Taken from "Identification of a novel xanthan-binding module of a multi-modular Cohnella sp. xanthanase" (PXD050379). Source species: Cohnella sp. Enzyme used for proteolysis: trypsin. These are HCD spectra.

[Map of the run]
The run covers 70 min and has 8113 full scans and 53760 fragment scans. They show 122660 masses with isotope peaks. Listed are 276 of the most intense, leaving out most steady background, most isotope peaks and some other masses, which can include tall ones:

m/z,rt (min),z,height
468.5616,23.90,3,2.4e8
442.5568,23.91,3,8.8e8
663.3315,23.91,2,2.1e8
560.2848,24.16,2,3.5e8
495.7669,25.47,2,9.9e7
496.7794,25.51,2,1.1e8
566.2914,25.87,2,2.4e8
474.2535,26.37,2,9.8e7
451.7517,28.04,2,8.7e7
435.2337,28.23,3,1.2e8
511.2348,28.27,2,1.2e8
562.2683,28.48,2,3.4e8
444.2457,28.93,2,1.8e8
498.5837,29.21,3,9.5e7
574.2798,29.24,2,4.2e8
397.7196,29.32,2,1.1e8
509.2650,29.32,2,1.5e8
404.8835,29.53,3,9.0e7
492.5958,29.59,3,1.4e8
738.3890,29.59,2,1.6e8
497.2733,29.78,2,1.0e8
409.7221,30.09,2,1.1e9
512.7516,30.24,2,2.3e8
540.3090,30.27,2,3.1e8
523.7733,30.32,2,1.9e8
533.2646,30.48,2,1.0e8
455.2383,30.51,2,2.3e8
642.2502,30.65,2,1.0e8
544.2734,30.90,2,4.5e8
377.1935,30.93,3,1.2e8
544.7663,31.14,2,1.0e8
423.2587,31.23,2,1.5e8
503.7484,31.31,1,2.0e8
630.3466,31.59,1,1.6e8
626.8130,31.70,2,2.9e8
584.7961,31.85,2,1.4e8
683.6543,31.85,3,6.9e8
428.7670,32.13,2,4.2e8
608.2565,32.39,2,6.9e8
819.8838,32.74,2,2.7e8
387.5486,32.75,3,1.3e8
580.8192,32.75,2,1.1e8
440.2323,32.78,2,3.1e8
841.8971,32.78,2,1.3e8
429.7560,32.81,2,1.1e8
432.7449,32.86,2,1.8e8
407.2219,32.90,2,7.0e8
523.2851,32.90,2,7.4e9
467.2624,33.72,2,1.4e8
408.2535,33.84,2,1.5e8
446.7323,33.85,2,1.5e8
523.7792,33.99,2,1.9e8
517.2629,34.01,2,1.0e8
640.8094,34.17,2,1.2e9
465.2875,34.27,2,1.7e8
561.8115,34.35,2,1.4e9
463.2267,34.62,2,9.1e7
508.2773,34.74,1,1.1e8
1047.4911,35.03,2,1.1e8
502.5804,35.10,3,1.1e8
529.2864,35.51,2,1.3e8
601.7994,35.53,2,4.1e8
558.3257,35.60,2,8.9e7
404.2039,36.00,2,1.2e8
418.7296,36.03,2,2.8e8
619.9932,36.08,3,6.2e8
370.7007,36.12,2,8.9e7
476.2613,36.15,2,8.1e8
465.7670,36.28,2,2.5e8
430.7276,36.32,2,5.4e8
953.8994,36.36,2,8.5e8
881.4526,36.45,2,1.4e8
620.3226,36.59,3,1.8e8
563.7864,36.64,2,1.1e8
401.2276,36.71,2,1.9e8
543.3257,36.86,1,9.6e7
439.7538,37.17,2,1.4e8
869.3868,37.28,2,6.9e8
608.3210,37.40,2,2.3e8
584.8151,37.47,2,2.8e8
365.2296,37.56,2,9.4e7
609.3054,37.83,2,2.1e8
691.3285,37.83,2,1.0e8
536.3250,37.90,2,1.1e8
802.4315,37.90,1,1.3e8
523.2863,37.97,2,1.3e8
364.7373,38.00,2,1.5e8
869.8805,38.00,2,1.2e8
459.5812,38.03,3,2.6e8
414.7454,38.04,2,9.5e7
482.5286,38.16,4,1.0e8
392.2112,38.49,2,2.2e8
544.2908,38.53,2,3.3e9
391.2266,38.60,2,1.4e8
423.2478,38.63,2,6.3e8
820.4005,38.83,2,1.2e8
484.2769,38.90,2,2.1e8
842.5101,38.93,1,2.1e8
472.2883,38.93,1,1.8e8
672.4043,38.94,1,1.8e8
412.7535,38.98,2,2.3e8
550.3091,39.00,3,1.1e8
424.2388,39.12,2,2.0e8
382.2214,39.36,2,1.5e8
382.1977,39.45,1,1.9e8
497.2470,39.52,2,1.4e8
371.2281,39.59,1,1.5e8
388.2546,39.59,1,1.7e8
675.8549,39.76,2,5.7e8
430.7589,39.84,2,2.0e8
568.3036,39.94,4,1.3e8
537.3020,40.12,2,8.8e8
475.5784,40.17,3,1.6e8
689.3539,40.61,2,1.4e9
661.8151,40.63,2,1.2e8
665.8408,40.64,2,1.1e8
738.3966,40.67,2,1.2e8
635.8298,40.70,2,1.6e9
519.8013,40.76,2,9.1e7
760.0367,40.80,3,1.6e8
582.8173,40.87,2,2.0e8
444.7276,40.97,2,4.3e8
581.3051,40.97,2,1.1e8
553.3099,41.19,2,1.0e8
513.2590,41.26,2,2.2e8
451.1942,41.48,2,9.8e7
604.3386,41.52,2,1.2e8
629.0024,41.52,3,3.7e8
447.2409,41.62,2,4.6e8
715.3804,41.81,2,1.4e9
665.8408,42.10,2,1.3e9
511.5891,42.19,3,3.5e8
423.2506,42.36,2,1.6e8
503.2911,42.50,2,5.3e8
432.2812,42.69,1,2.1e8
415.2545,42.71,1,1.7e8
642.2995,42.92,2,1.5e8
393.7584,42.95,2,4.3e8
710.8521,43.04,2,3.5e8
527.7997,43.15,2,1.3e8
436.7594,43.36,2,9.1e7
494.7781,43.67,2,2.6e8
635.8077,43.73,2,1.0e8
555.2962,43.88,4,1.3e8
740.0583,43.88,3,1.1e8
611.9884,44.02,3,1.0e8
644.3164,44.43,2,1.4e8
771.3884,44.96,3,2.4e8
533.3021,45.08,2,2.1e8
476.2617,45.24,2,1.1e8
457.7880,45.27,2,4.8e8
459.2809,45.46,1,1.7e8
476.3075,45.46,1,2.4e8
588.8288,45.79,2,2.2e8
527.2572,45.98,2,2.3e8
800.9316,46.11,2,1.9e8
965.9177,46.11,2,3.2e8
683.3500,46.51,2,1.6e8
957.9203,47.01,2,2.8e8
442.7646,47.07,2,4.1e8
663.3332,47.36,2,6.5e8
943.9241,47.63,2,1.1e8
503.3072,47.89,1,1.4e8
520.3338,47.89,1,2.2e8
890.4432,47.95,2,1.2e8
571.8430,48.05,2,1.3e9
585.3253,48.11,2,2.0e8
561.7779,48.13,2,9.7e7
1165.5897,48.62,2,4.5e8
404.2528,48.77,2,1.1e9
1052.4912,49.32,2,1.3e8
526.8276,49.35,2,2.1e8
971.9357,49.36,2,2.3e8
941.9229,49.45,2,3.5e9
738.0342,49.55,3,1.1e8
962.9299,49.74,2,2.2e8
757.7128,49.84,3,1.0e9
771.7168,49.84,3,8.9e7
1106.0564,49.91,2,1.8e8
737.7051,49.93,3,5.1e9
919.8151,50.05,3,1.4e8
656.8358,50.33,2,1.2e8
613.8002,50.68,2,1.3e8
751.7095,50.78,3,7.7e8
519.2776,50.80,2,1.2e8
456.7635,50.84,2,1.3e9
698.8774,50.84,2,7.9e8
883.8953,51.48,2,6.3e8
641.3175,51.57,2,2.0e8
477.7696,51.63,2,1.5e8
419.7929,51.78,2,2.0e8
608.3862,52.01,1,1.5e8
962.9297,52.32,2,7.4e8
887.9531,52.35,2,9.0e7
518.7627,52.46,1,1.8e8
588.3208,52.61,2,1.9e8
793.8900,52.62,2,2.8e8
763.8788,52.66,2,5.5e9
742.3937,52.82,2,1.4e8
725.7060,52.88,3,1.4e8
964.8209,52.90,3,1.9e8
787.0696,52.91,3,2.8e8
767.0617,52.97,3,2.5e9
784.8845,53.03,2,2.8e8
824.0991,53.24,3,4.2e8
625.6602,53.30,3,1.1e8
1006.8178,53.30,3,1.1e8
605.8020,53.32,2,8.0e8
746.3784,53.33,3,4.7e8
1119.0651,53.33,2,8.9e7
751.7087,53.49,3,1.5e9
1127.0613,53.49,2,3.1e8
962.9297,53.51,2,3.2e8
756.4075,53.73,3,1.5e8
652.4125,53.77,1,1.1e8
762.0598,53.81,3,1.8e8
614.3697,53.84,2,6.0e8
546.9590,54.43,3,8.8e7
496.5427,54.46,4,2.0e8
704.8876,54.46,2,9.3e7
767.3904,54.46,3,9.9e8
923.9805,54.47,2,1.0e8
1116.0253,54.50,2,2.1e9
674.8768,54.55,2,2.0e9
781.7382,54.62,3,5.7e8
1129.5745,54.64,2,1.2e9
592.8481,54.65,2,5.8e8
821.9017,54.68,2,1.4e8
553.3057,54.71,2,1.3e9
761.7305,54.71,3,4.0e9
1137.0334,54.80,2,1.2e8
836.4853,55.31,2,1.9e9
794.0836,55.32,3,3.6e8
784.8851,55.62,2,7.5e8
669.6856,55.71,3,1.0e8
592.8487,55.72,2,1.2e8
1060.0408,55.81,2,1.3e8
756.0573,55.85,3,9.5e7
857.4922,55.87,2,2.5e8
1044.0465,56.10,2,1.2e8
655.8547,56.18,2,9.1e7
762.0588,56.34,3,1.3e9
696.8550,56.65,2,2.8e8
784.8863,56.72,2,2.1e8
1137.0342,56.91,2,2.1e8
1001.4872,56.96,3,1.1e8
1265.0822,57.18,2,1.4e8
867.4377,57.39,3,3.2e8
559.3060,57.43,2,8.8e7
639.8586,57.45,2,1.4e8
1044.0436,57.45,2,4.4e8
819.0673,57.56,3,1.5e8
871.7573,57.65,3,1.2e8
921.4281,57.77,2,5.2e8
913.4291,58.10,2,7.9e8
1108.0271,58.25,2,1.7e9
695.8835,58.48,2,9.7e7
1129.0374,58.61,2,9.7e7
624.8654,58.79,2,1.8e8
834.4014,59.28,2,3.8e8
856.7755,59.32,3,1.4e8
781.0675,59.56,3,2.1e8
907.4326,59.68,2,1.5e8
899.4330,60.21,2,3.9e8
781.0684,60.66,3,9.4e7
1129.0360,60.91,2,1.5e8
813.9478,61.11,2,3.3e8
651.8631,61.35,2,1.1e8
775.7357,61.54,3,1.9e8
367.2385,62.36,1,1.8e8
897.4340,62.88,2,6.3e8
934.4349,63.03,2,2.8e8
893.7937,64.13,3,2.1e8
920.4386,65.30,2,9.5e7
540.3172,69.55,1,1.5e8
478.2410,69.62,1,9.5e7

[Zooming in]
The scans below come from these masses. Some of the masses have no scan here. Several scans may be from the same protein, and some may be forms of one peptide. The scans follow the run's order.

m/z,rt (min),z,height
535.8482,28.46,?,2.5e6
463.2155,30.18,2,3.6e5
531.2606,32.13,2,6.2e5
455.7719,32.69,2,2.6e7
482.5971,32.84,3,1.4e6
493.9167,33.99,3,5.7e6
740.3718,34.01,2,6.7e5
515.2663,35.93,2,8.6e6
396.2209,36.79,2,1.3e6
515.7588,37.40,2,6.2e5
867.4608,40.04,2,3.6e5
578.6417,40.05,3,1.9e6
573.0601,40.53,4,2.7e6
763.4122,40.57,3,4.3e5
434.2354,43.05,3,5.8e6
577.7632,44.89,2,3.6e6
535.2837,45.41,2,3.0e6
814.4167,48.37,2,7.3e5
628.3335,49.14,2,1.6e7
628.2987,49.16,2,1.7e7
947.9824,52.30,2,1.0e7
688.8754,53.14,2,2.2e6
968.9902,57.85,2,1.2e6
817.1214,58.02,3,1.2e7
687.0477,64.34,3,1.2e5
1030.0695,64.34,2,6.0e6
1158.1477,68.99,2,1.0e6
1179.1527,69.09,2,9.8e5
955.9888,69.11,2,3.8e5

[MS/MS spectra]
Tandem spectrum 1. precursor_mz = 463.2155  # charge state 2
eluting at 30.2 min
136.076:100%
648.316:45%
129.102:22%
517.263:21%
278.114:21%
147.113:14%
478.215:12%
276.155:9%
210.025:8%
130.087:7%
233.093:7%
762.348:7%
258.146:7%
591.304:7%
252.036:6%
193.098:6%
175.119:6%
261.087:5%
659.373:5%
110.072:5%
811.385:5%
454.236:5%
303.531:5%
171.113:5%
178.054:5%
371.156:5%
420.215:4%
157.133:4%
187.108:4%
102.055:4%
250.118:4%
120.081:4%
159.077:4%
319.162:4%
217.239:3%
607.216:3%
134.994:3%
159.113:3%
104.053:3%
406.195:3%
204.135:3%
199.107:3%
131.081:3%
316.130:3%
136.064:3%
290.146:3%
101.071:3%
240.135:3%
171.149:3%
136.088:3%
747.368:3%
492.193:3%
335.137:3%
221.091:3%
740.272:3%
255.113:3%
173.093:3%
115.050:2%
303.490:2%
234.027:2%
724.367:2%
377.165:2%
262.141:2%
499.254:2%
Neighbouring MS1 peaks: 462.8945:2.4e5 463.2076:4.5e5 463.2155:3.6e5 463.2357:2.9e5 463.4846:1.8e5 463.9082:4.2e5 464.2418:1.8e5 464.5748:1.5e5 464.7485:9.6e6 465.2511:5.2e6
Likeliest peptide: GGYGLSDEK
Confidence: almost certain, 99%
Other contenders: none found
What each peak is: [(102.055, "imm E"), (115.050, "b2"), (129.102, "y1-18"), (130.087, "y1-17"), (136.076, "imm Y"), (147.113, "y1"), (171.113, "internal GL"), (193.098, "internal GY-28"), (221.091, "internal GY"), (250.118, "a3"), (258.146, "y2-18"), (276.155, "y2"), (278.114, "b3"), (335.137, "b4"), (406.195, "y7^2"), (478.215, "y4"), (591.304, "y5"), (648.316, "y6"), (811.385, "y7")]

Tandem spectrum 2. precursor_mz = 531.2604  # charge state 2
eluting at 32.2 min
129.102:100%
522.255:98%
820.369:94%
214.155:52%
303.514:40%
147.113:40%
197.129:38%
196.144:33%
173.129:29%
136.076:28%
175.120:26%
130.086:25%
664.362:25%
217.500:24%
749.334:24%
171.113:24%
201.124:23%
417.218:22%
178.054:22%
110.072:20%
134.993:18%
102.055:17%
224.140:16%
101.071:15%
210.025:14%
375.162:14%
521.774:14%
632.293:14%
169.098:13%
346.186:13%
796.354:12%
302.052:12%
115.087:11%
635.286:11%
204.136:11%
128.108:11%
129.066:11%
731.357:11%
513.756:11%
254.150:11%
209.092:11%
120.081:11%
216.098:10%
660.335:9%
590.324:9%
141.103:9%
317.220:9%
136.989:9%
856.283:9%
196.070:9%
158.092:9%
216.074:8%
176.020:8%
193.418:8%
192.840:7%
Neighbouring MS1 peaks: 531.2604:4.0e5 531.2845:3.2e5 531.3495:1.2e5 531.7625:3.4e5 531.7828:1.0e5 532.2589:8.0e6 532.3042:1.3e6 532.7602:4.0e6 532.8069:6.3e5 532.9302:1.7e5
Likeliest peptide: QIANW[Dioxidation]ANGR
Confidence: highly likely, 90%
Other contenders: none found
What each peak is: [(101.071, "a1"), (158.092, "y1-17"), (175.120, "y1"), (214.155, "a2"), (224.140, "b2-18"), (346.186, "y3"), (417.218, "y4"), (522.255, "parent-18^2"), (635.286, "y5"), (749.334, "y6"), (820.369, "y7")]

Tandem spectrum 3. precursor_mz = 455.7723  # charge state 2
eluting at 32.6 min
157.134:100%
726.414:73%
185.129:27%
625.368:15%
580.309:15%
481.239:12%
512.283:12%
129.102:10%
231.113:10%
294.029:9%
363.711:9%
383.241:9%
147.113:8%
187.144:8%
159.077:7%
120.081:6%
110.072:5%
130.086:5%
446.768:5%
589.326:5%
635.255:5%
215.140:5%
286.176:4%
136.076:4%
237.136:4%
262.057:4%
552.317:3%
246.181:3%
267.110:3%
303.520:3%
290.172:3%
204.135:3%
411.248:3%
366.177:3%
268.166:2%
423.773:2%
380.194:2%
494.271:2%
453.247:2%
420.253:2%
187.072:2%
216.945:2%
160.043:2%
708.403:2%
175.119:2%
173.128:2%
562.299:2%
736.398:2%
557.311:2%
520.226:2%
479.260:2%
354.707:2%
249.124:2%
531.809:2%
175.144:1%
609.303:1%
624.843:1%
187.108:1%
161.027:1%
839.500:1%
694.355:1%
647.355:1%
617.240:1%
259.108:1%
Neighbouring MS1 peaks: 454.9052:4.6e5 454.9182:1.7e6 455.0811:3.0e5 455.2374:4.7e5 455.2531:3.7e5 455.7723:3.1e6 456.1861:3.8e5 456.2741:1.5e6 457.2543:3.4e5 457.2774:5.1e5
Likeliest peptide: AITLEHVK
Confidence: almost certain, 99%
Other contenders: none found
What each peak is: [(110.072, "imm H"), (129.102, "y1-18"), (130.086, "y1-17"), (147.113, "y1"), (157.134, "a2"), (185.129, "b2"), (187.144, "internal IT-28"), (215.140, "internal IT"), (237.136, "internal HV"), (246.181, "y2"), (267.110, "internal EH"), (268.166, "b3-18"), (286.176, "b3"), (354.707, "y6-18^2"), (363.711, "y6^2"), (366.177, "internal EHV"), (380.194, "internal LEH"), (383.241, "y3"), (411.248, "y7-18^2"), (420.253, "y7^2"), (446.768, "parent-18^2"), (479.260, "internal LEHV"), (481.239, "internal TLEH"), (494.271, "y4-18"), (512.283, "y4"), (625.368, "y5"), (647.355, "b6-18"), (708.403, "y6-18"), (726.414, "y6"), (839.500, "y7")]

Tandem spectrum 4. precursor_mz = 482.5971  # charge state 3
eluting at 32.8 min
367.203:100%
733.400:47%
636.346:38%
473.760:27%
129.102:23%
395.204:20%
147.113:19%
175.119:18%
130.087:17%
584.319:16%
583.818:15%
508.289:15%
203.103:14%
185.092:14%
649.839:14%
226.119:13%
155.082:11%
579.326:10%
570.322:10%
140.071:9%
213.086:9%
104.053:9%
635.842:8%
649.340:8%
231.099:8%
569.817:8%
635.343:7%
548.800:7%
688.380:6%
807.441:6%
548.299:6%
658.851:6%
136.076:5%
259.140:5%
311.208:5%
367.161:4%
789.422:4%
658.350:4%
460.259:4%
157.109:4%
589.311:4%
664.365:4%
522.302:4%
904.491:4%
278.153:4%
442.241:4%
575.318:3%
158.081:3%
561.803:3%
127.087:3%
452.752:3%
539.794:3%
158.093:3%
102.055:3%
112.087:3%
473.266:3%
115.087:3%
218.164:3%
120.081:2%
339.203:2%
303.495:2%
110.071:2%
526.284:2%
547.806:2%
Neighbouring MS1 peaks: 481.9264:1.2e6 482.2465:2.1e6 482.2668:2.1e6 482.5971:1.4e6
Likeliest peptide: RPQDRVELTAMK picked at isotope +2
Confidence: about even, 50%
Other contenders: none found
What each peak is: [(102.055, "imm E"), (104.053, "imm M"), (112.087, "imm R-17"), (129.102, "y1-18"), (130.087, "y1-17"), (147.113, "y1"), (278.153, "y2"), (548.299, "b9^2"), (548.800, "b9^2 13C"), (583.818, "b10^2"), (584.319, "b10^2 13C"), (635.343, "b5-18"), (636.346, "b5-18 13C"), (649.340, "b11^2"), (649.839, "b11^2 13C")]

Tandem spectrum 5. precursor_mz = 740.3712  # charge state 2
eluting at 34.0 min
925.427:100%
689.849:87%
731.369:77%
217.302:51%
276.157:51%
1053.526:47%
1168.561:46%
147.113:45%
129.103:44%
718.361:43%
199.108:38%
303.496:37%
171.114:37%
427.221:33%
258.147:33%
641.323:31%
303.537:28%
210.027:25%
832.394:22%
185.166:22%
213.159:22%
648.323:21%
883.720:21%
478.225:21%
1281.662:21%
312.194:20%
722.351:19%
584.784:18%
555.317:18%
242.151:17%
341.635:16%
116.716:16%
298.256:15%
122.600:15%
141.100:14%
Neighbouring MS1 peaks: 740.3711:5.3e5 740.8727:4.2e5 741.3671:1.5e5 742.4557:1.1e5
Relative to scan 1, this peptide measures about 554.31 Da heavier. Shared peaks include scan 1's y1, y2 and y6.
Likeliest peptide: TPIDKGGYGLSDEK
Confidence: almost certain, 99%
Other contenders: none found
What each peak is: [(129.103, "y1-18"), (147.113, "y1"), (171.114, "a2"), (199.108, "b2"), (258.147, "y2-18"), (276.157, "y2"), (312.194, "b3"), (427.221, "b4"), (555.317, "b5"), (584.784, "y11^2"), (641.323, "y12^2"), (648.323, "y6"), (689.849, "y13^2"), (731.369, "parent-18^2"), (925.427, "y9"), (1053.526, "y10"), (1168.561, "y11")]

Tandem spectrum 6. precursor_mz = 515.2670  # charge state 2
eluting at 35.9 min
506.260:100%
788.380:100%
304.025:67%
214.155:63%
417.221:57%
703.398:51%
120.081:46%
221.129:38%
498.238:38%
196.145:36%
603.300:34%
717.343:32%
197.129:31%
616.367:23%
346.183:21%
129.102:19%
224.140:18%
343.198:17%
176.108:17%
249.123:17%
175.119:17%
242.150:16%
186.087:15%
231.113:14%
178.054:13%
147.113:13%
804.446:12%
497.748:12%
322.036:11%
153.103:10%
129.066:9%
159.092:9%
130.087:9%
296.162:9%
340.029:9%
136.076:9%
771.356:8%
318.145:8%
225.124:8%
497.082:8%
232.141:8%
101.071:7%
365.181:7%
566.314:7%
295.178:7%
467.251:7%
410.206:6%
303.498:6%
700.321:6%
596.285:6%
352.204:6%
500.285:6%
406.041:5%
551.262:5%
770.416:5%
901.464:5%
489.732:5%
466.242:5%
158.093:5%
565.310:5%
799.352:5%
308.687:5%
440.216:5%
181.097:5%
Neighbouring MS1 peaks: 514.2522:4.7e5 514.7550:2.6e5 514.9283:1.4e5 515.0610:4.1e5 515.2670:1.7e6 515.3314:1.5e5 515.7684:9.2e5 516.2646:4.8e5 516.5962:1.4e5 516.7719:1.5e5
Compared with scan 2, the neutral mass is about 31.99 Da lighter. The peaks in common include that scan's y1, y3 and y4. Moved by the same mass: scan 2's y5 to 603.300, y6 to 717.343, y7 to 788.380.
Likeliest peptide: QIANWANGR
Confidence: almost certain, 99%
Other contenders: none found
What each peak is: [(101.071, "a1"), (158.093, "y1-17"), (159.092, "imm W"), (175.119, "y1"), (186.087, "internal AN"), (214.155, "a2"), (224.140, "b2-18"), (225.124, "b2-17"), (232.141, "y2"), (242.150, "b2"), (295.178, "b3-18"), (296.162, "b3-17"), (346.183, "y3"), (410.206, "b4-17"), (417.221, "y4"), (506.260, "parent-18^2"), (596.285, "b5-17"), (603.300, "y5"), (700.321, "y6-17"), (717.343, "y6"), (771.356, "y7-17"), (788.380, "y7"), (901.464, "y8")]

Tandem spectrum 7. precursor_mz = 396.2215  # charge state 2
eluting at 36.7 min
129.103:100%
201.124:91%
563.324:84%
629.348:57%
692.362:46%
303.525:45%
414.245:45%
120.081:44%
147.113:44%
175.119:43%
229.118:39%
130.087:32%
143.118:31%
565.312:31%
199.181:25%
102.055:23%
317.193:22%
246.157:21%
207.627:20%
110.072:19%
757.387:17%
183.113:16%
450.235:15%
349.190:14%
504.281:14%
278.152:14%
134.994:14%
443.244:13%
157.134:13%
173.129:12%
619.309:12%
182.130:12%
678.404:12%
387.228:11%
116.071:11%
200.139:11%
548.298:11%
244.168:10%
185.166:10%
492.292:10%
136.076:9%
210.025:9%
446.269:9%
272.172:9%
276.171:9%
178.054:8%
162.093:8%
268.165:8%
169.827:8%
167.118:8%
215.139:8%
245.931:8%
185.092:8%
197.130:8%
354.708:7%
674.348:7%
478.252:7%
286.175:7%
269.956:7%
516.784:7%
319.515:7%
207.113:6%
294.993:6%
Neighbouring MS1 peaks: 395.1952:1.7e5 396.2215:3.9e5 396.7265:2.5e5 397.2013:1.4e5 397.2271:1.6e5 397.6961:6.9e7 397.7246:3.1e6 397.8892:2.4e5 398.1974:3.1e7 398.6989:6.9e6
Likeliest peptide: VELTAMK
Confidence: almost certain, 99%
Other contenders: none found
What each peak is: [(102.055, "imm E"), (129.103, "y1-18"), (130.087, "y1-17"), (147.113, "y1"), (201.124, "a2"), (229.118, "b2"), (268.165, "internal LTA-18"), (278.152, "y2"), (286.175, "internal LTA"), (349.190, "y3"), (443.244, "b4"), (450.235, "y4"), (563.324, "y5"), (674.348, "y6-18"), (692.362, "y6")]

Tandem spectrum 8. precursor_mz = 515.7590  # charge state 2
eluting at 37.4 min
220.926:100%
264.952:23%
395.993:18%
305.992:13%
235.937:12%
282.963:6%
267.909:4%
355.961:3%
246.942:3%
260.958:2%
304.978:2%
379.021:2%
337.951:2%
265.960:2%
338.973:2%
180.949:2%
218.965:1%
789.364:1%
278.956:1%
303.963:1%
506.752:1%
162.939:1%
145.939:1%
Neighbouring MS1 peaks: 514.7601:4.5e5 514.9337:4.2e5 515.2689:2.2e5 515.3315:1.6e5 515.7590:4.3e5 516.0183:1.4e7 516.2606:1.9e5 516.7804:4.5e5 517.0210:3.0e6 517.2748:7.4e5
Likeliest peptide: QIANWAN[Deamidated]GR
Confidence: less likely, 30%
Other contenders: QIAN[Deamidated]WANGR (less likely, 5%)
Too few site-determining ions to place the modification firmly.
What each peak is, assuming the first: [(506.752, "parent-18^2"), (789.364, "y7")]

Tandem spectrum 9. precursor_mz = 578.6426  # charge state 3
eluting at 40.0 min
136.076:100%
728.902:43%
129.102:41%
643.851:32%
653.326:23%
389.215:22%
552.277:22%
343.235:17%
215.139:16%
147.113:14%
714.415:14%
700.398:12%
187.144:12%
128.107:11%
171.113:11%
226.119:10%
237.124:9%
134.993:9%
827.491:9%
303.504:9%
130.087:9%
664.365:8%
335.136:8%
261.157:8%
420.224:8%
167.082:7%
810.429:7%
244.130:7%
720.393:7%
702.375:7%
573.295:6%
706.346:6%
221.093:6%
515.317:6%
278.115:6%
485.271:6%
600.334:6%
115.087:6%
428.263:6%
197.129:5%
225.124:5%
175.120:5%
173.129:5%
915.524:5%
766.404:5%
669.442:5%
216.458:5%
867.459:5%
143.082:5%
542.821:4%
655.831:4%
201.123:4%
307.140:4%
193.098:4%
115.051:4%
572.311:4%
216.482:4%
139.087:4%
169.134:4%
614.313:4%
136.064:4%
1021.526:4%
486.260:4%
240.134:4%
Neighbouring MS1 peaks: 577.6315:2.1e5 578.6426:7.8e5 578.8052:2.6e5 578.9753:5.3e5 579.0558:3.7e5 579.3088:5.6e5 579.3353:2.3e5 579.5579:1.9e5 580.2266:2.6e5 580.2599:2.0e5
Compared with scan 1, this peptide measures about 808.49 Da heavier. The peaks in common include scan 1's b2, b3, b4 and y1. Shifted by that mass, divided by the ion's charge: scan 1's y7^2 to 810.429 (y15^2 here).
Likeliest peptide: GGYGLSDEKIAQTAPVK
Confidence: almost certain, 99%
Other contenders: none found
What each peak is: [(115.051, "b2"), (129.102, "y1-18"), (130.087, "y1-17"), (136.076, "imm Y"), (147.113, "y1"), (169.134, "internal PV-28"), (171.113, "internal GL"), (173.129, "internal LS-28"), (193.098, "internal GY-28"), (197.129, "internal PV"), (201.123, "internal LS"), (221.093, "internal GY"), (278.115, "b3"), (307.140, "a4"), (335.136, "b4"), (343.235, "y3"), (515.317, "y5"), (542.821, "y10^2"), (600.334, "y11^2"), (643.851, "y12^2"), (700.398, "y13^2"), (714.415, "y7"), (720.393, "y14-17^2"), (728.902, "y14^2"), (810.429, "y15^2"), (827.491, "y8"), (867.459, "parent^2")]

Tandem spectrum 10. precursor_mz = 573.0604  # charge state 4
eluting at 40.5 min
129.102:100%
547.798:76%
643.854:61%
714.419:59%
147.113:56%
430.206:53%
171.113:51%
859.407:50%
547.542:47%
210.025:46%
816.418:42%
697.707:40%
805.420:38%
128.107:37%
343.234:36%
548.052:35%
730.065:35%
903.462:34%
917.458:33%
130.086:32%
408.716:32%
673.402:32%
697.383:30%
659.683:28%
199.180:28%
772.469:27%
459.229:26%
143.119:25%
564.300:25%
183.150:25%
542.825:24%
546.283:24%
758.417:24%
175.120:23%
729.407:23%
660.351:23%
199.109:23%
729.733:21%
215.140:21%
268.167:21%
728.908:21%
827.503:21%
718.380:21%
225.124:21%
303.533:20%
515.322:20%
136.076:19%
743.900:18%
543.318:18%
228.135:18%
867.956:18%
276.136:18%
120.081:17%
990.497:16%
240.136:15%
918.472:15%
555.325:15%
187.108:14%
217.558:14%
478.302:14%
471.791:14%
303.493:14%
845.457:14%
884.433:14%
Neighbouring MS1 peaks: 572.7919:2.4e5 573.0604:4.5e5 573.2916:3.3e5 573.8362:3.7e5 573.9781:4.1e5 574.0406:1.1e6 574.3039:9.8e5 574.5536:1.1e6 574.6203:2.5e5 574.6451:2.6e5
Likeliest peptide: TPIDKGGYGLSDEKIAQTAPVK picked at isotope +1
Confidence: almost certain, 99%
Other contenders: none found
What each peak is: [(129.102, "y1-18"), (130.086, "y1-17"), (136.076, "imm Y"), (147.113, "y1"), (171.113, "a2"), (199.109, "b2"), (268.167, "internal APV"), (343.234, "y3"), (478.302, "y9^2"), (515.322, "y5"), (542.825, "y10^2"), (643.854, "y12^2"), (659.683, "y19^3"), (697.383, "y20^3"), (714.419, "y7"), (728.908, "y14^2"), (729.407, "y14^2 13C"), (729.733, "y21^3"), (730.065, "y21^3 13C"), (827.503, "y8")]

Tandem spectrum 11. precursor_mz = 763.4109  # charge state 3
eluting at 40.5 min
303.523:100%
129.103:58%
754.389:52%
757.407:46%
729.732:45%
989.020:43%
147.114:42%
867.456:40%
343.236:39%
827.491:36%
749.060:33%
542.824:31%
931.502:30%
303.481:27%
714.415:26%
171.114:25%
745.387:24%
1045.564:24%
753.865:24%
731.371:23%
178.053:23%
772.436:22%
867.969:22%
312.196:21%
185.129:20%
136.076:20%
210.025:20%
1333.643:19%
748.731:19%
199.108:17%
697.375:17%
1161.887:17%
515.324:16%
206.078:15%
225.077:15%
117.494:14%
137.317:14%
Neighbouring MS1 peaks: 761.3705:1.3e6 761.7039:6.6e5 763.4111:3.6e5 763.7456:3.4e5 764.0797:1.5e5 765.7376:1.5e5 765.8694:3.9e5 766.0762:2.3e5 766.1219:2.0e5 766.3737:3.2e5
Relative to scan 9, the neutral mass is about 554.30 Da heavier. Recurring here: scan 9's y1, y3, y5, y7, y8 and y10^2.
Likeliest peptide: TPIDKGGYGLSDEKIAQTAPVK
Confidence: almost certain, 99%
Other contenders: none found
What each peak is: [(129.103, "y1-18"), (136.076, "imm Y"), (147.114, "y1"), (171.114, "a2"), (185.129, "internal IA"), (199.108, "b2"), (312.196, "b3"), (343.236, "y3"), (515.324, "y5"), (542.824, "y10^2"), (697.375, "y7-17"), (714.415, "y7"), (729.732, "y21^3"), (731.371, "b14^2"), (757.407, "parent-18^3"), (827.491, "y8"), (867.456, "y17^2"), (931.502, "y18^2"), (989.020, "y19^2"), (1045.564, "y20^2"), (1333.643, "b13")]

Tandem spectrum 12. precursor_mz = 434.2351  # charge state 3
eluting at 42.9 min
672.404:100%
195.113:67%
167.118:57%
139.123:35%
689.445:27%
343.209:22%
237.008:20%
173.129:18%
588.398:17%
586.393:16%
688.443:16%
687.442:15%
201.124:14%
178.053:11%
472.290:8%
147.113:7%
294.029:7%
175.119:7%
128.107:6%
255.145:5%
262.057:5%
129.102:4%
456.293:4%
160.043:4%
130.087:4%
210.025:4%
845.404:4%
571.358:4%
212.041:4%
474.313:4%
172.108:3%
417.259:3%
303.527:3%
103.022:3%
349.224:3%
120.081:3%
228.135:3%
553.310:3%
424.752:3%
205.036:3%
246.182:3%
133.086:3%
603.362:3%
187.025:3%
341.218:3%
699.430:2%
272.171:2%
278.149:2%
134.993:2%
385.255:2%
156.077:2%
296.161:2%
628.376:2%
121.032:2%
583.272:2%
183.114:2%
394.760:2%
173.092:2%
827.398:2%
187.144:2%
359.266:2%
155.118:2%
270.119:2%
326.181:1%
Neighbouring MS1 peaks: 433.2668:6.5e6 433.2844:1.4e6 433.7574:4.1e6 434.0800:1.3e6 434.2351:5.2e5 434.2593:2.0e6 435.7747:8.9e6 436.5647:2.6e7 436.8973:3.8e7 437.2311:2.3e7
Likeliest peptide: EDKEVPFIPAR
Confidence: highly likely, 90%
Other contenders: none found
What each peak is: [(120.081, "imm F"), (172.108, "y3^2"), (175.119, "y1"), (326.181, "y3-17"), (343.209, "y3"), (456.293, "y4"), (583.272, "b5-18"), (603.362, "y5"), (827.398, "b7-18"), (845.404, "b7")]

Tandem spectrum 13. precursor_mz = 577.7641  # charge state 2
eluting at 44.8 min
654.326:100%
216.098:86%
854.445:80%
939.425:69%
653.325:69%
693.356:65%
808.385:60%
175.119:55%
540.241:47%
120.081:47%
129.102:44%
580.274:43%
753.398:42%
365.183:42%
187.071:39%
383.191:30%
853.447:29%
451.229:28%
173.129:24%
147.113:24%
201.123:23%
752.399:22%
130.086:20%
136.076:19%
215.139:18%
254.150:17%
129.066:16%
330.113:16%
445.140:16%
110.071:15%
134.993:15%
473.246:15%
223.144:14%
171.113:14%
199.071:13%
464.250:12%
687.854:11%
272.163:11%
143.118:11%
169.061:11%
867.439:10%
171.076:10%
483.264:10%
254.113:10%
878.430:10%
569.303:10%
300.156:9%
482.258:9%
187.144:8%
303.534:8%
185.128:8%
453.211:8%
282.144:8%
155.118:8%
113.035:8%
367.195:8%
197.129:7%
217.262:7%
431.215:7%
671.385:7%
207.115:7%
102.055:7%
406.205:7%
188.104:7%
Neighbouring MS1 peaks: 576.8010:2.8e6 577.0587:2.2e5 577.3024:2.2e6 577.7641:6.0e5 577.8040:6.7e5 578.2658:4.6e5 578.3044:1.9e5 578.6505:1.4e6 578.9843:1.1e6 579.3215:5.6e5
Likeliest peptide: TNMDLEFER
Confidence: almost certain, 99%
Other contenders: none found
What each peak is: [(102.055, "imm E"), (120.081, "imm F"), (175.119, "y1"), (188.104, "a2"), (199.071, "b2-17"), (216.098, "b2"), (330.113, "b3-17"), (445.140, "b4-17"), (451.229, "y3"), (580.274, "y4"), (693.356, "y5"), (808.385, "y6"), (939.425, "y7")]

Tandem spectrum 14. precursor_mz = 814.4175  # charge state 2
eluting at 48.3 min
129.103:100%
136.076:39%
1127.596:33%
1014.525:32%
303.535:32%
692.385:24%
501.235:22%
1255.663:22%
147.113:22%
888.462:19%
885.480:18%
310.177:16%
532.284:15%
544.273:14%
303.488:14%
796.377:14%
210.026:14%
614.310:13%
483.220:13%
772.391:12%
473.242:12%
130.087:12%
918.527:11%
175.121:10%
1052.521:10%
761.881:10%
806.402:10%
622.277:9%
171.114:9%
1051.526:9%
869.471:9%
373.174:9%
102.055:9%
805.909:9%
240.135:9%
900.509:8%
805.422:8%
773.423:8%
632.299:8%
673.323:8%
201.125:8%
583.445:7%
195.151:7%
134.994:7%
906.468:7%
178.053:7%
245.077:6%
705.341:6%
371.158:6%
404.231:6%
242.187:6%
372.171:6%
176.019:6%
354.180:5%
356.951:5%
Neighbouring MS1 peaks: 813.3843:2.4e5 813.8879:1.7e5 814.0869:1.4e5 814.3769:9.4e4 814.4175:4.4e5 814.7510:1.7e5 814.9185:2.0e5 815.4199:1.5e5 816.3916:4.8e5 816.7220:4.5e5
Likeliest peptide: DEKQIELVEAYYK
Confidence: almost certain, 99%
Other contenders: none found
What each peak is: [(102.055, "imm E"), (129.103, "y1-18"), (130.087, "y1-17"), (136.076, "imm Y"), (147.113, "y1"), (245.077, "b2"), (310.177, "y2"), (373.174, "b3"), (473.242, "y3"), (483.220, "b4-18"), (501.235, "b4"), (544.273, "y4"), (614.310, "b5"), (673.323, "y5"), (692.385, "y11^2"), (772.391, "y6"), (805.422, "parent-18^2"), (805.909, "parent-17^2"), (885.480, "y7"), (1014.525, "y8"), (1127.596, "y9"), (1255.663, "y10")]

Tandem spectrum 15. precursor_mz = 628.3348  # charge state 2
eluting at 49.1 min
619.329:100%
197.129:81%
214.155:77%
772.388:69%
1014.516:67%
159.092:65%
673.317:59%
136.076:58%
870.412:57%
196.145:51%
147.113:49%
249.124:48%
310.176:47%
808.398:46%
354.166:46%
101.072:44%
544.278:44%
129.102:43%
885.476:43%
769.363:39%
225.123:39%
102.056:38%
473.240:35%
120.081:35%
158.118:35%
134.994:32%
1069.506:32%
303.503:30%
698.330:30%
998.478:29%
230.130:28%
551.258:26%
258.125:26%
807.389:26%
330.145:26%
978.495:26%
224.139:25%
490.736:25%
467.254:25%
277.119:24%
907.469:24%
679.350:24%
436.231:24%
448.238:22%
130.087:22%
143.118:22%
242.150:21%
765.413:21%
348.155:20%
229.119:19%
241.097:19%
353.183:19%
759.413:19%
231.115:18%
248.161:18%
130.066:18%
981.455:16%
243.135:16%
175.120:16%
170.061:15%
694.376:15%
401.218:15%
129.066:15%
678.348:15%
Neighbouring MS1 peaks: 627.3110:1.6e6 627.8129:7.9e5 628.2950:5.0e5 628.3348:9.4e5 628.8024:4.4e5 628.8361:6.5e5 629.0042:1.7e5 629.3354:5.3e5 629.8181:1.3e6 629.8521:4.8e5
Relative to scan 14, this peptide measures about 372.17 Da lighter. Shared peaks include that scan's y1, y2, y3, y4, y5, y6, y7 and y8. Shifted by that mass: that scan's b5 to 242.150 (b2 here).
Likeliest peptide: QIELVEAYYK
Confidence: almost certain, 99%
Other contenders: none found
What each peak is: [(101.072, "a1"), (102.056, "imm E"), (129.102, "y1-18"), (130.087, "y1-17"), (136.076, "imm Y"), (147.113, "y1"), (214.155, "a2"), (224.139, "b2-18"), (225.123, "b2-17"), (229.119, "internal VE"), (242.150, "b2"), (243.135, "internal IE"), (310.176, "y2"), (353.183, "b3-18"), (354.166, "b3-17"), (467.254, "b4-17"), (473.240, "y3"), (544.278, "y4"), (619.329, "parent-18^2"), (673.317, "y5"), (694.376, "b6-18"), (765.413, "b7-18"), (772.388, "y6"), (885.476, "y7"), (1014.516, "y8")]
Apparently also in the isolation window: WAQTAFDNFR [z=2] - y1 175.120, b2 258.125, y3 436.231, y4 551.258, y5 698.330, y6 769.363, y7 870.412, y9 1069.506

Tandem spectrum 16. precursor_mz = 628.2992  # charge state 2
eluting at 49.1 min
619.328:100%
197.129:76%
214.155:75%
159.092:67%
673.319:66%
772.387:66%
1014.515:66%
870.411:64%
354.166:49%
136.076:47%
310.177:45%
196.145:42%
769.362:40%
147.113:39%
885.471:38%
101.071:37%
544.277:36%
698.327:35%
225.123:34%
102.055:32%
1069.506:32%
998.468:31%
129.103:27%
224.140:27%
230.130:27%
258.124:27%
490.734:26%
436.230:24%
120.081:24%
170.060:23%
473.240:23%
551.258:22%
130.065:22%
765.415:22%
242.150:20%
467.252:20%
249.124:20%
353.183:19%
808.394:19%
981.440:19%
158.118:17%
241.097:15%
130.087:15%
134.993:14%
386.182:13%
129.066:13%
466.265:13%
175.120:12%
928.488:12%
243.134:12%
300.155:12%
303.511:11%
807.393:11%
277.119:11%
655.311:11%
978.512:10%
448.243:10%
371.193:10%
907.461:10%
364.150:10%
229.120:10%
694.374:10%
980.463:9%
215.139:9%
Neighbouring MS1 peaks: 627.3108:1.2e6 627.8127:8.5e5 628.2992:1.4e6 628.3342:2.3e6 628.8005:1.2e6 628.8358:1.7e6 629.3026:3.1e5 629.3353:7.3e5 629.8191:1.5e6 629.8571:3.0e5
Likeliest peptide: WAQTAFDNFR
Confidence: almost certain, 99%
Other contenders: none found
What each peak is: [(101.071, "imm Q"), (120.081, "imm F"), (159.092, "imm W"), (175.120, "y1"), (230.130, "a2"), (258.124, "b2"), (386.182, "b3"), (436.230, "y3"), (490.734, "y8-18^2"), (551.258, "y4"), (698.327, "y5"), (769.362, "y6"), (870.411, "y7"), (980.463, "y8-18"), (981.440, "y8-17"), (998.468, "y8"), (1069.506, "y9")]
Apparently also in the isolation window: QIELVEAYYK [z=2] - y1 147.113, b2 242.150, y2 310.177, b3 371.193, y3 473.240, y4 544.277, y5 673.319, y6 772.387, y7 885.471, y8 1014.515

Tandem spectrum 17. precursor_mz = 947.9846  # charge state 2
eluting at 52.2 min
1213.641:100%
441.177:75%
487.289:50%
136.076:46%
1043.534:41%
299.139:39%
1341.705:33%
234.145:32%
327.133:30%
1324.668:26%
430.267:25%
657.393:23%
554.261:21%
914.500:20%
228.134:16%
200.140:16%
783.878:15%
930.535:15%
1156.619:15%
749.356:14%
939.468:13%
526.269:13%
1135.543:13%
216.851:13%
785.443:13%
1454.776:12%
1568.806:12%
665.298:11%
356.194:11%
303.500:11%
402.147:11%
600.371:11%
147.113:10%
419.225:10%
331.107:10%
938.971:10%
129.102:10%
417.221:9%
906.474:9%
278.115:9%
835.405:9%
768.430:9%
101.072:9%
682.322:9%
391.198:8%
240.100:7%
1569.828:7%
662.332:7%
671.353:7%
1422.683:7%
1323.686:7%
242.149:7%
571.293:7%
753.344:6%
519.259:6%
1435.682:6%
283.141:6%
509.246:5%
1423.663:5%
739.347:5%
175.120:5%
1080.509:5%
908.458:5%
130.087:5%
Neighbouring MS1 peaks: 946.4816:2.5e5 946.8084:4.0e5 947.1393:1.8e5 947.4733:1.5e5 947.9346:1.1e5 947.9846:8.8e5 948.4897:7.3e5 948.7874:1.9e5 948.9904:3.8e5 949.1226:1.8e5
Likeliest peptide: YYNLQGLEEQGLGPVSK
Confidence: almost certain, 99%
Other contenders: none found
What each peak is: [(101.072, "imm Q"), (129.102, "y1-18"), (130.087, "y1-17"), (136.076, "imm Y"), (147.113, "y1"), (200.140, "internal NL-28"), (228.134, "internal NL"), (234.145, "y2"), (242.149, "internal LQ"), (278.115, "internal YN"), (299.139, "a2"), (327.133, "b2"), (356.194, "internal NLQ"), (391.198, "internal YNL"), (430.267, "y4"), (441.177, "b3"), (487.289, "y5"), (519.259, "internal YNLQ"), (526.269, "a4"), (554.261, "b4"), (600.371, "y6"), (657.393, "y7"), (665.298, "b5-17"), (671.353, "y13^2"), (682.322, "b5"), (739.347, "b6"), (768.430, "y8-17"), (785.443, "y8"), (835.405, "b7-17"), (914.500, "y9"), (938.971, "parent-18^2"), (939.468, "parent-17^2"), (1043.534, "y10"), (1156.619, "y11"), (1213.641, "y12"), (1323.686, "y13-18"), (1324.668, "y13-17"), (1341.705, "y13"), (1454.776, "y14"), (1568.806, "y15")]

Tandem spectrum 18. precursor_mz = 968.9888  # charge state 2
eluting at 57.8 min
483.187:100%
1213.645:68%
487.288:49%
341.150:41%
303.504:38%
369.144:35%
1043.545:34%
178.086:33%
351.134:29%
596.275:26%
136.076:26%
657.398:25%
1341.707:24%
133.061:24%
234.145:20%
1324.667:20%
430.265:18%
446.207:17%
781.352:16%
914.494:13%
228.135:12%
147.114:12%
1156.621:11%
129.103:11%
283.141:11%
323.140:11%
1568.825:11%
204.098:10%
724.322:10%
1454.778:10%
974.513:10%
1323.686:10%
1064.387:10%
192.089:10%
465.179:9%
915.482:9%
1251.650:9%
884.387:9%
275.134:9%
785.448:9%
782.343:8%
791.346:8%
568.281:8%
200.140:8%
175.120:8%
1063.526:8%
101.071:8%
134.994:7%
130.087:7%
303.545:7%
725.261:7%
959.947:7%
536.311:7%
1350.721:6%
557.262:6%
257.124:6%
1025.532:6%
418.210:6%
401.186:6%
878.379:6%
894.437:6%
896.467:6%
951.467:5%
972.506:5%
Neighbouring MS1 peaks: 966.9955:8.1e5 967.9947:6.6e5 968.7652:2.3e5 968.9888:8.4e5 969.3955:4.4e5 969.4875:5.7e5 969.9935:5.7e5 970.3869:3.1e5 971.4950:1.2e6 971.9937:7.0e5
Compared with scan 17, the neutral mass is about 42.01 Da heavier. The peaks in common include scan 17's y8, y9, y10, y11, y12, y13, y14 and y15. Moved by the same mass: that scan's b2 to 369.144, b3 to 483.187, b4 to 596.275, b5 to 724.322, b6 to 781.352.
Likeliest peptide: [Acetyl]-YYNLQGLEEQGLGPVSK
Confidence: more likely than not, 80%
Other contenders: none found
What each peak is: [(101.071, "imm Q"), (129.103, "y1-18"), (130.087, "y1-17"), (136.076, "imm Y"), (147.114, "y1"), (178.086, "a1"), (200.140, "internal NL-28"), (228.135, "internal NL"), (234.145, "y2"), (341.150, "a2"), (351.134, "b2-18"), (369.144, "b2"), (430.265, "y4"), (465.179, "b3-18"), (483.187, "b3"), (487.288, "y5"), (596.275, "b4"), (657.398, "y7"), (724.322, "b5"), (781.352, "b6"), (785.448, "y8"), (894.437, "b7"), (914.494, "y9"), (1025.532, "y10-18"), (1043.545, "y10"), (1156.621, "y11"), (1213.645, "y12"), (1323.686, "y13-18"), (1324.667, "y13-17"), (1341.707, "y13"), (1454.778, "y14"), (1568.825, "y15")]

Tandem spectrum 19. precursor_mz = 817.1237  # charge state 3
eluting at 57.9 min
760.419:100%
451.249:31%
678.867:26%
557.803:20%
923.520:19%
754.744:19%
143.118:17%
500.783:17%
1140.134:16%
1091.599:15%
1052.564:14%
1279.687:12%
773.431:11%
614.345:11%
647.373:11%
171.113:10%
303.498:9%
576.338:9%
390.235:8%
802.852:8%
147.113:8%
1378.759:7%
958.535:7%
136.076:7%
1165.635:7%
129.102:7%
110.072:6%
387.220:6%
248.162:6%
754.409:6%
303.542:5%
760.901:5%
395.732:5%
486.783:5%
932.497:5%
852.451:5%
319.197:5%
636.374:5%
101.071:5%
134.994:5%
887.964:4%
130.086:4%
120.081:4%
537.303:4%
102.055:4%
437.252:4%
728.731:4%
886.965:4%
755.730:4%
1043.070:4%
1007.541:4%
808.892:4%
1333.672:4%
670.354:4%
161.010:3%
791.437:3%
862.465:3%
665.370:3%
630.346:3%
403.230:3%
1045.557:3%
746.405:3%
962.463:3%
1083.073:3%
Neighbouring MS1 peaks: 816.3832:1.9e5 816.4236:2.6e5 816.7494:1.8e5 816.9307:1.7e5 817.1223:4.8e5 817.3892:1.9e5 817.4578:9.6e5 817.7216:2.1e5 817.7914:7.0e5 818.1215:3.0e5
Likeliest peptide: AVPPATGIVHQVNLEYLASVAATK
Confidence: almost certain, 99%
Other contenders: none found
What each peak is: [(101.071, "imm Q"), (102.055, "imm E"), (110.072, "imm H"), (129.102, "y1-18"), (130.086, "y1-17"), (136.076, "imm Y"), (143.118, "a2"), (147.113, "y1"), (171.113, "b2"), (248.162, "y2"), (319.197, "y3"), (390.235, "y4"), (537.303, "b6"), (576.338, "y6"), (630.346, "y7-17"), (647.373, "y7"), (760.419, "y22^3"), (923.520, "y9"), (1043.070, "y20^2"), (1052.564, "y10"), (1091.599, "y21^2"), (1140.134, "y22^2"), (1279.687, "y12"), (1378.759, "y13")]

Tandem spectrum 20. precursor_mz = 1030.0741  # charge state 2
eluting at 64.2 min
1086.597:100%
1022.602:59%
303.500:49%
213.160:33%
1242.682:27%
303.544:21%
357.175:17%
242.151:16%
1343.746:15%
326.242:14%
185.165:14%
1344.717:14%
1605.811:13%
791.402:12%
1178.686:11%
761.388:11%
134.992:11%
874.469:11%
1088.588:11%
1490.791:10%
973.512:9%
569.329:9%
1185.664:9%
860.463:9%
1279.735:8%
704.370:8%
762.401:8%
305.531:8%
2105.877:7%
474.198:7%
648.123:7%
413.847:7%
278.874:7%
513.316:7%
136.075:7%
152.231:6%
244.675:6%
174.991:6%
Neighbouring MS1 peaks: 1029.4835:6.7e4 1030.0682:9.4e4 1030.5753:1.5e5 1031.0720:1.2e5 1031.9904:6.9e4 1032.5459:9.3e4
Likeliest peptide: IVLQDFTGVPVVVDLAAM[Oxidation]R
Confidence: almost certain, 99%
Other contenders: none found
What each peak is: [(185.165, "a2"), (213.160, "b2"), (242.151, "internal LQ"), (326.242, "b3"), (357.175, "internal LQD"), (513.316, "y5-64"), (569.329, "b5"), (791.402, "y7"), (874.469, "b8"), (973.512, "y18^2"), (1022.602, "y10-64"), (1086.597, "y10"), (1178.686, "y12-64"), (1185.664, "y11"), (1242.682, "y12"), (1279.735, "y13-64"), (1343.746, "y13"), (1490.791, "y14"), (1605.811, "y15")]

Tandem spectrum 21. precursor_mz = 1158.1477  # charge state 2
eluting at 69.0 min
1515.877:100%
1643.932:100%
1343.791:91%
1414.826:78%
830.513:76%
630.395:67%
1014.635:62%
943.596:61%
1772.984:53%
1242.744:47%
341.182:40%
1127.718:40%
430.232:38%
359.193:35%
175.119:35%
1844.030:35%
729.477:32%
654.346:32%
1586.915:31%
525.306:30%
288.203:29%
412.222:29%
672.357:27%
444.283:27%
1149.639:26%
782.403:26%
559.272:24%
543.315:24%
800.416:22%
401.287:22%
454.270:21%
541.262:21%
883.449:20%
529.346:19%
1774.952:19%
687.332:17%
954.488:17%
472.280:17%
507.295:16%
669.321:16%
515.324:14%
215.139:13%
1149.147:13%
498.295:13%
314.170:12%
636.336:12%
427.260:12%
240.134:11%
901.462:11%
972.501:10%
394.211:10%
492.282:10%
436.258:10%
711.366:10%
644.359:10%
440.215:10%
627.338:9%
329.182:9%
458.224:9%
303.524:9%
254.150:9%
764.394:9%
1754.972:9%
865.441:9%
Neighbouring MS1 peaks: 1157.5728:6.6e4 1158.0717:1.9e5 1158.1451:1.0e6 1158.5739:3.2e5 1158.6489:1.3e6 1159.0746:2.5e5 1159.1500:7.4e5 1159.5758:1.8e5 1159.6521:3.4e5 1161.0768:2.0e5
Likeliest peptide: LTGSLAEGATATDLALTVTQILR
Confidence: almost certain, 99%
Other contenders: none found
What each peak is: [(175.119, "y1"), (215.139, "b2"), (254.150, "b3-18"), (288.203, "y2"), (314.170, "internal LAE"), (329.182, "internal VTQ"), (341.182, "b4-18"), (359.193, "b4"), (401.287, "y3"), (430.232, "internal TVTQ"), (444.283, "a5"), (454.270, "b5-18"), (472.280, "b5"), (525.306, "b6-18"), (529.346, "y4"), (543.315, "b6"), (630.395, "y5"), (644.359, "a7"), (654.346, "b7-18"), (672.357, "b7"), (711.366, "b8-18"), (782.403, "b9-18"), (800.416, "b9"), (830.513, "y7"), (883.449, "b10-18"), (901.462, "b10"), (943.596, "y8"), (954.488, "b11-18"), (972.501, "b11"), (1014.635, "y9"), (1127.718, "y10"), (1149.147, "parent-18^2"), (1149.639, "parent-17^2"), (1242.744, "y11"), (1343.791, "y12"), (1414.826, "y13"), (1515.877, "y14"), (1586.915, "y15"), (1643.932, "y16"), (1754.972, "y17-18"), (1772.984, "y17"), (1844.030, "y18")]

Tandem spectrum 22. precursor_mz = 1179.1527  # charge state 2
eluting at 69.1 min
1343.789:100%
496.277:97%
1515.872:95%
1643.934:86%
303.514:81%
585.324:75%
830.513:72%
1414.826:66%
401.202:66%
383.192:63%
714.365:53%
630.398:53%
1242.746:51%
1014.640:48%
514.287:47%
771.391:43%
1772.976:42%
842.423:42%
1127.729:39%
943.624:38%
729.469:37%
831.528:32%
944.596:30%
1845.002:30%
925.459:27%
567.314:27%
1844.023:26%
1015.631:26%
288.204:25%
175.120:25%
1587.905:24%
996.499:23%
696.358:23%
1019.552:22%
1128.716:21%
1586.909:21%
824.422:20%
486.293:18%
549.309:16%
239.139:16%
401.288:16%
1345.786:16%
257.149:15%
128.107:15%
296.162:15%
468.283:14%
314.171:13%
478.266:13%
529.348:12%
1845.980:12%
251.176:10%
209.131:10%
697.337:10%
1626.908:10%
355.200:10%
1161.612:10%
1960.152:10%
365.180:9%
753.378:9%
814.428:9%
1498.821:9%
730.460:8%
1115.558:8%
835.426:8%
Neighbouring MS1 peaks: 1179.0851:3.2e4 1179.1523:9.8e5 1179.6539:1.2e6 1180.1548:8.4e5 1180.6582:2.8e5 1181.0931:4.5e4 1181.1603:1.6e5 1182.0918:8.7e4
Relative to scan 21, the neutral mass is about 42.01 Da heavier. Shared peaks include scan 21's y11, y12, y13, y14, y15, y16, y17 and y18. Moved by the same mass: that scan's b2 to 257.149, b4 to 401.202, b5 to 514.287, b6 to 585.324, b7 to 714.365.
Likeliest peptide: [Acetyl]-LTGSLAEGATATDLALTVTQILR
Confidence: highly likely, 90%
Other contenders: none found
What each peak is: [(128.107, "a1"), (175.120, "y1"), (239.139, "b2-18"), (257.149, "b2"), (288.204, "y2"), (296.162, "b3-18"), (314.171, "b3"), (383.192, "b4-18"), (401.202, "b4"), (401.288, "y3"), (486.293, "a5"), (496.277, "b5-18"), (514.287, "b5"), (529.348, "y4"), (567.314, "b6-18"), (585.324, "b6"), (630.398, "y5"), (696.358, "b7-18"), (714.365, "b7"), (729.469, "y6"), (753.378, "b8-18"), (771.391, "b8"), (814.428, "a9"), (824.422, "b9-18"), (830.513, "y7"), (842.423, "b9"), (925.459, "b10-18"), (996.499, "b11-18"), (1014.640, "y9"), (1115.558, "b12"), (1127.729, "y10"), (1242.746, "y11"), (1343.789, "y12"), (1414.826, "y13"), (1515.872, "y14"), (1586.909, "y15"), (1587.905, "y15 13C"), (1626.908, "y16-17"), (1643.934, "y16"), (1772.976, "y17"), (1844.023, "y18")]

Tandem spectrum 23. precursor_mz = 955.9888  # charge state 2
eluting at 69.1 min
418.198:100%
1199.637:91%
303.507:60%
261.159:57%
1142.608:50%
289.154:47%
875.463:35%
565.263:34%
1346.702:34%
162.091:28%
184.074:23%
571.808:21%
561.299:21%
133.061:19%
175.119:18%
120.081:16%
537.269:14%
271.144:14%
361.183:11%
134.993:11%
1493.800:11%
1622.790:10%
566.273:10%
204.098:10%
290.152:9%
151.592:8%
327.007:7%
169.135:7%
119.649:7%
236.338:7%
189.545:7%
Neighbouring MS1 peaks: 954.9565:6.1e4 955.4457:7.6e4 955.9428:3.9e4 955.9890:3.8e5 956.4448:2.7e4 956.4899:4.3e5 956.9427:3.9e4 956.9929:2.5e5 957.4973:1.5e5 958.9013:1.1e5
Likeliest peptide: [Acetyl]-FVEFFGPGLSNISLADR
Confidence: highly likely, 85%
Other contenders: none found
What each peak is: [(120.081, "imm F"), (162.091, "a1"), (175.119, "y1"), (261.159, "a2"), (271.144, "b2-18"), (289.154, "b2"), (361.183, "y3"), (418.198, "b3"), (537.269, "a4"), (561.299, "y5"), (565.263, "b4"), (571.808, "y11^2"), (875.463, "y8"), (1142.608, "y11"), (1199.637, "y12"), (1346.702, "y13"), (1493.800, "y14"), (1622.790, "y15")]

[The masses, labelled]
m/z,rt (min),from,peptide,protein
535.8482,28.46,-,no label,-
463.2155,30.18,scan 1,GGYGLSDEK,acnA
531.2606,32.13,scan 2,QIANW[Dioxidation]ANGR,acnA
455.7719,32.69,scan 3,AITLEHVK,acnA
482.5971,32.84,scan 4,RPQDRVELTAMK picked at isotope +2 (uncertain),"acnA, if the peptide is right"
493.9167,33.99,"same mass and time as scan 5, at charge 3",TPIDKGGYGLSDEK,acnA
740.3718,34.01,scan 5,TPIDKGGYGLSDEK,acnA
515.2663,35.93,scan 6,QIANWANGR,acnA
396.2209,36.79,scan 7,VELTAMK,acnA
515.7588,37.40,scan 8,QIANWAN[Deamidated]GR (only a guess),"acnA, if the peptide is right"
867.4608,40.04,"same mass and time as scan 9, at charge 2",GGYGLSDEKIAQTAPVK,acnA
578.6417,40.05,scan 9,GGYGLSDEKIAQTAPVK,acnA
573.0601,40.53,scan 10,TPIDKGGYGLSDEKIAQTAPVK picked at isotope +1,acnA
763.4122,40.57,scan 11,TPIDKGGYGLSDEKIAQTAPVK,acnA
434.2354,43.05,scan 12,EDKEVPFIPAR,acnA
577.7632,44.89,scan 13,TNMDLEFER,acnA
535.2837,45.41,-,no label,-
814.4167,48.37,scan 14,DEKQIELVEAYYK,acnA
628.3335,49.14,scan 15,QIELVEAYYK,acnA
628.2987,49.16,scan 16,WAQTAFDNFR,acnA
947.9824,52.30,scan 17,YYNLQGLEEQGLGPVSK,acnA
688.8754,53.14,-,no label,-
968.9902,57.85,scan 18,[Acetyl]-YYNLQGLEEQGLGPVSK (uncertain),"acnA, if the peptide is right"
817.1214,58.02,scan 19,AVPPATGIVHQVNLEYLASVAATK,acnA
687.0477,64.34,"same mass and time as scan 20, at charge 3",IVLQDFTGVPVVVDLAAM[Oxidation]R,acnA
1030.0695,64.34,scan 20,IVLQDFTGVPVVVDLAAM[Oxidation]R,acnA
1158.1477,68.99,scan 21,LTGSLAEGATATDLALTVTQILR,acnA
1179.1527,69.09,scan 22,[Acetyl]-LTGSLAEGATATDLALTVTQILR,acnA
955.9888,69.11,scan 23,[Acetyl]-FVEFFGPGLSNISLADR,acnA

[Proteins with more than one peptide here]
- Scans 1, 2, 3, 5, 6, 7, 9, 10, 11, 12, 13, 14, 15, 16, 17, 19, 20, 21, 22 and 23: 17 peptides of Aconitate hydratase (acnA, A0ABT6TQS6, Cohnella hashimotonis). These scans cover residues 23-39, 59-105, 145-153, 163-196, 255-277, 285-301, 334-346, 386-392 and 401-422 of its 904 residues. Scans 4, 8 and 18 may belong here too.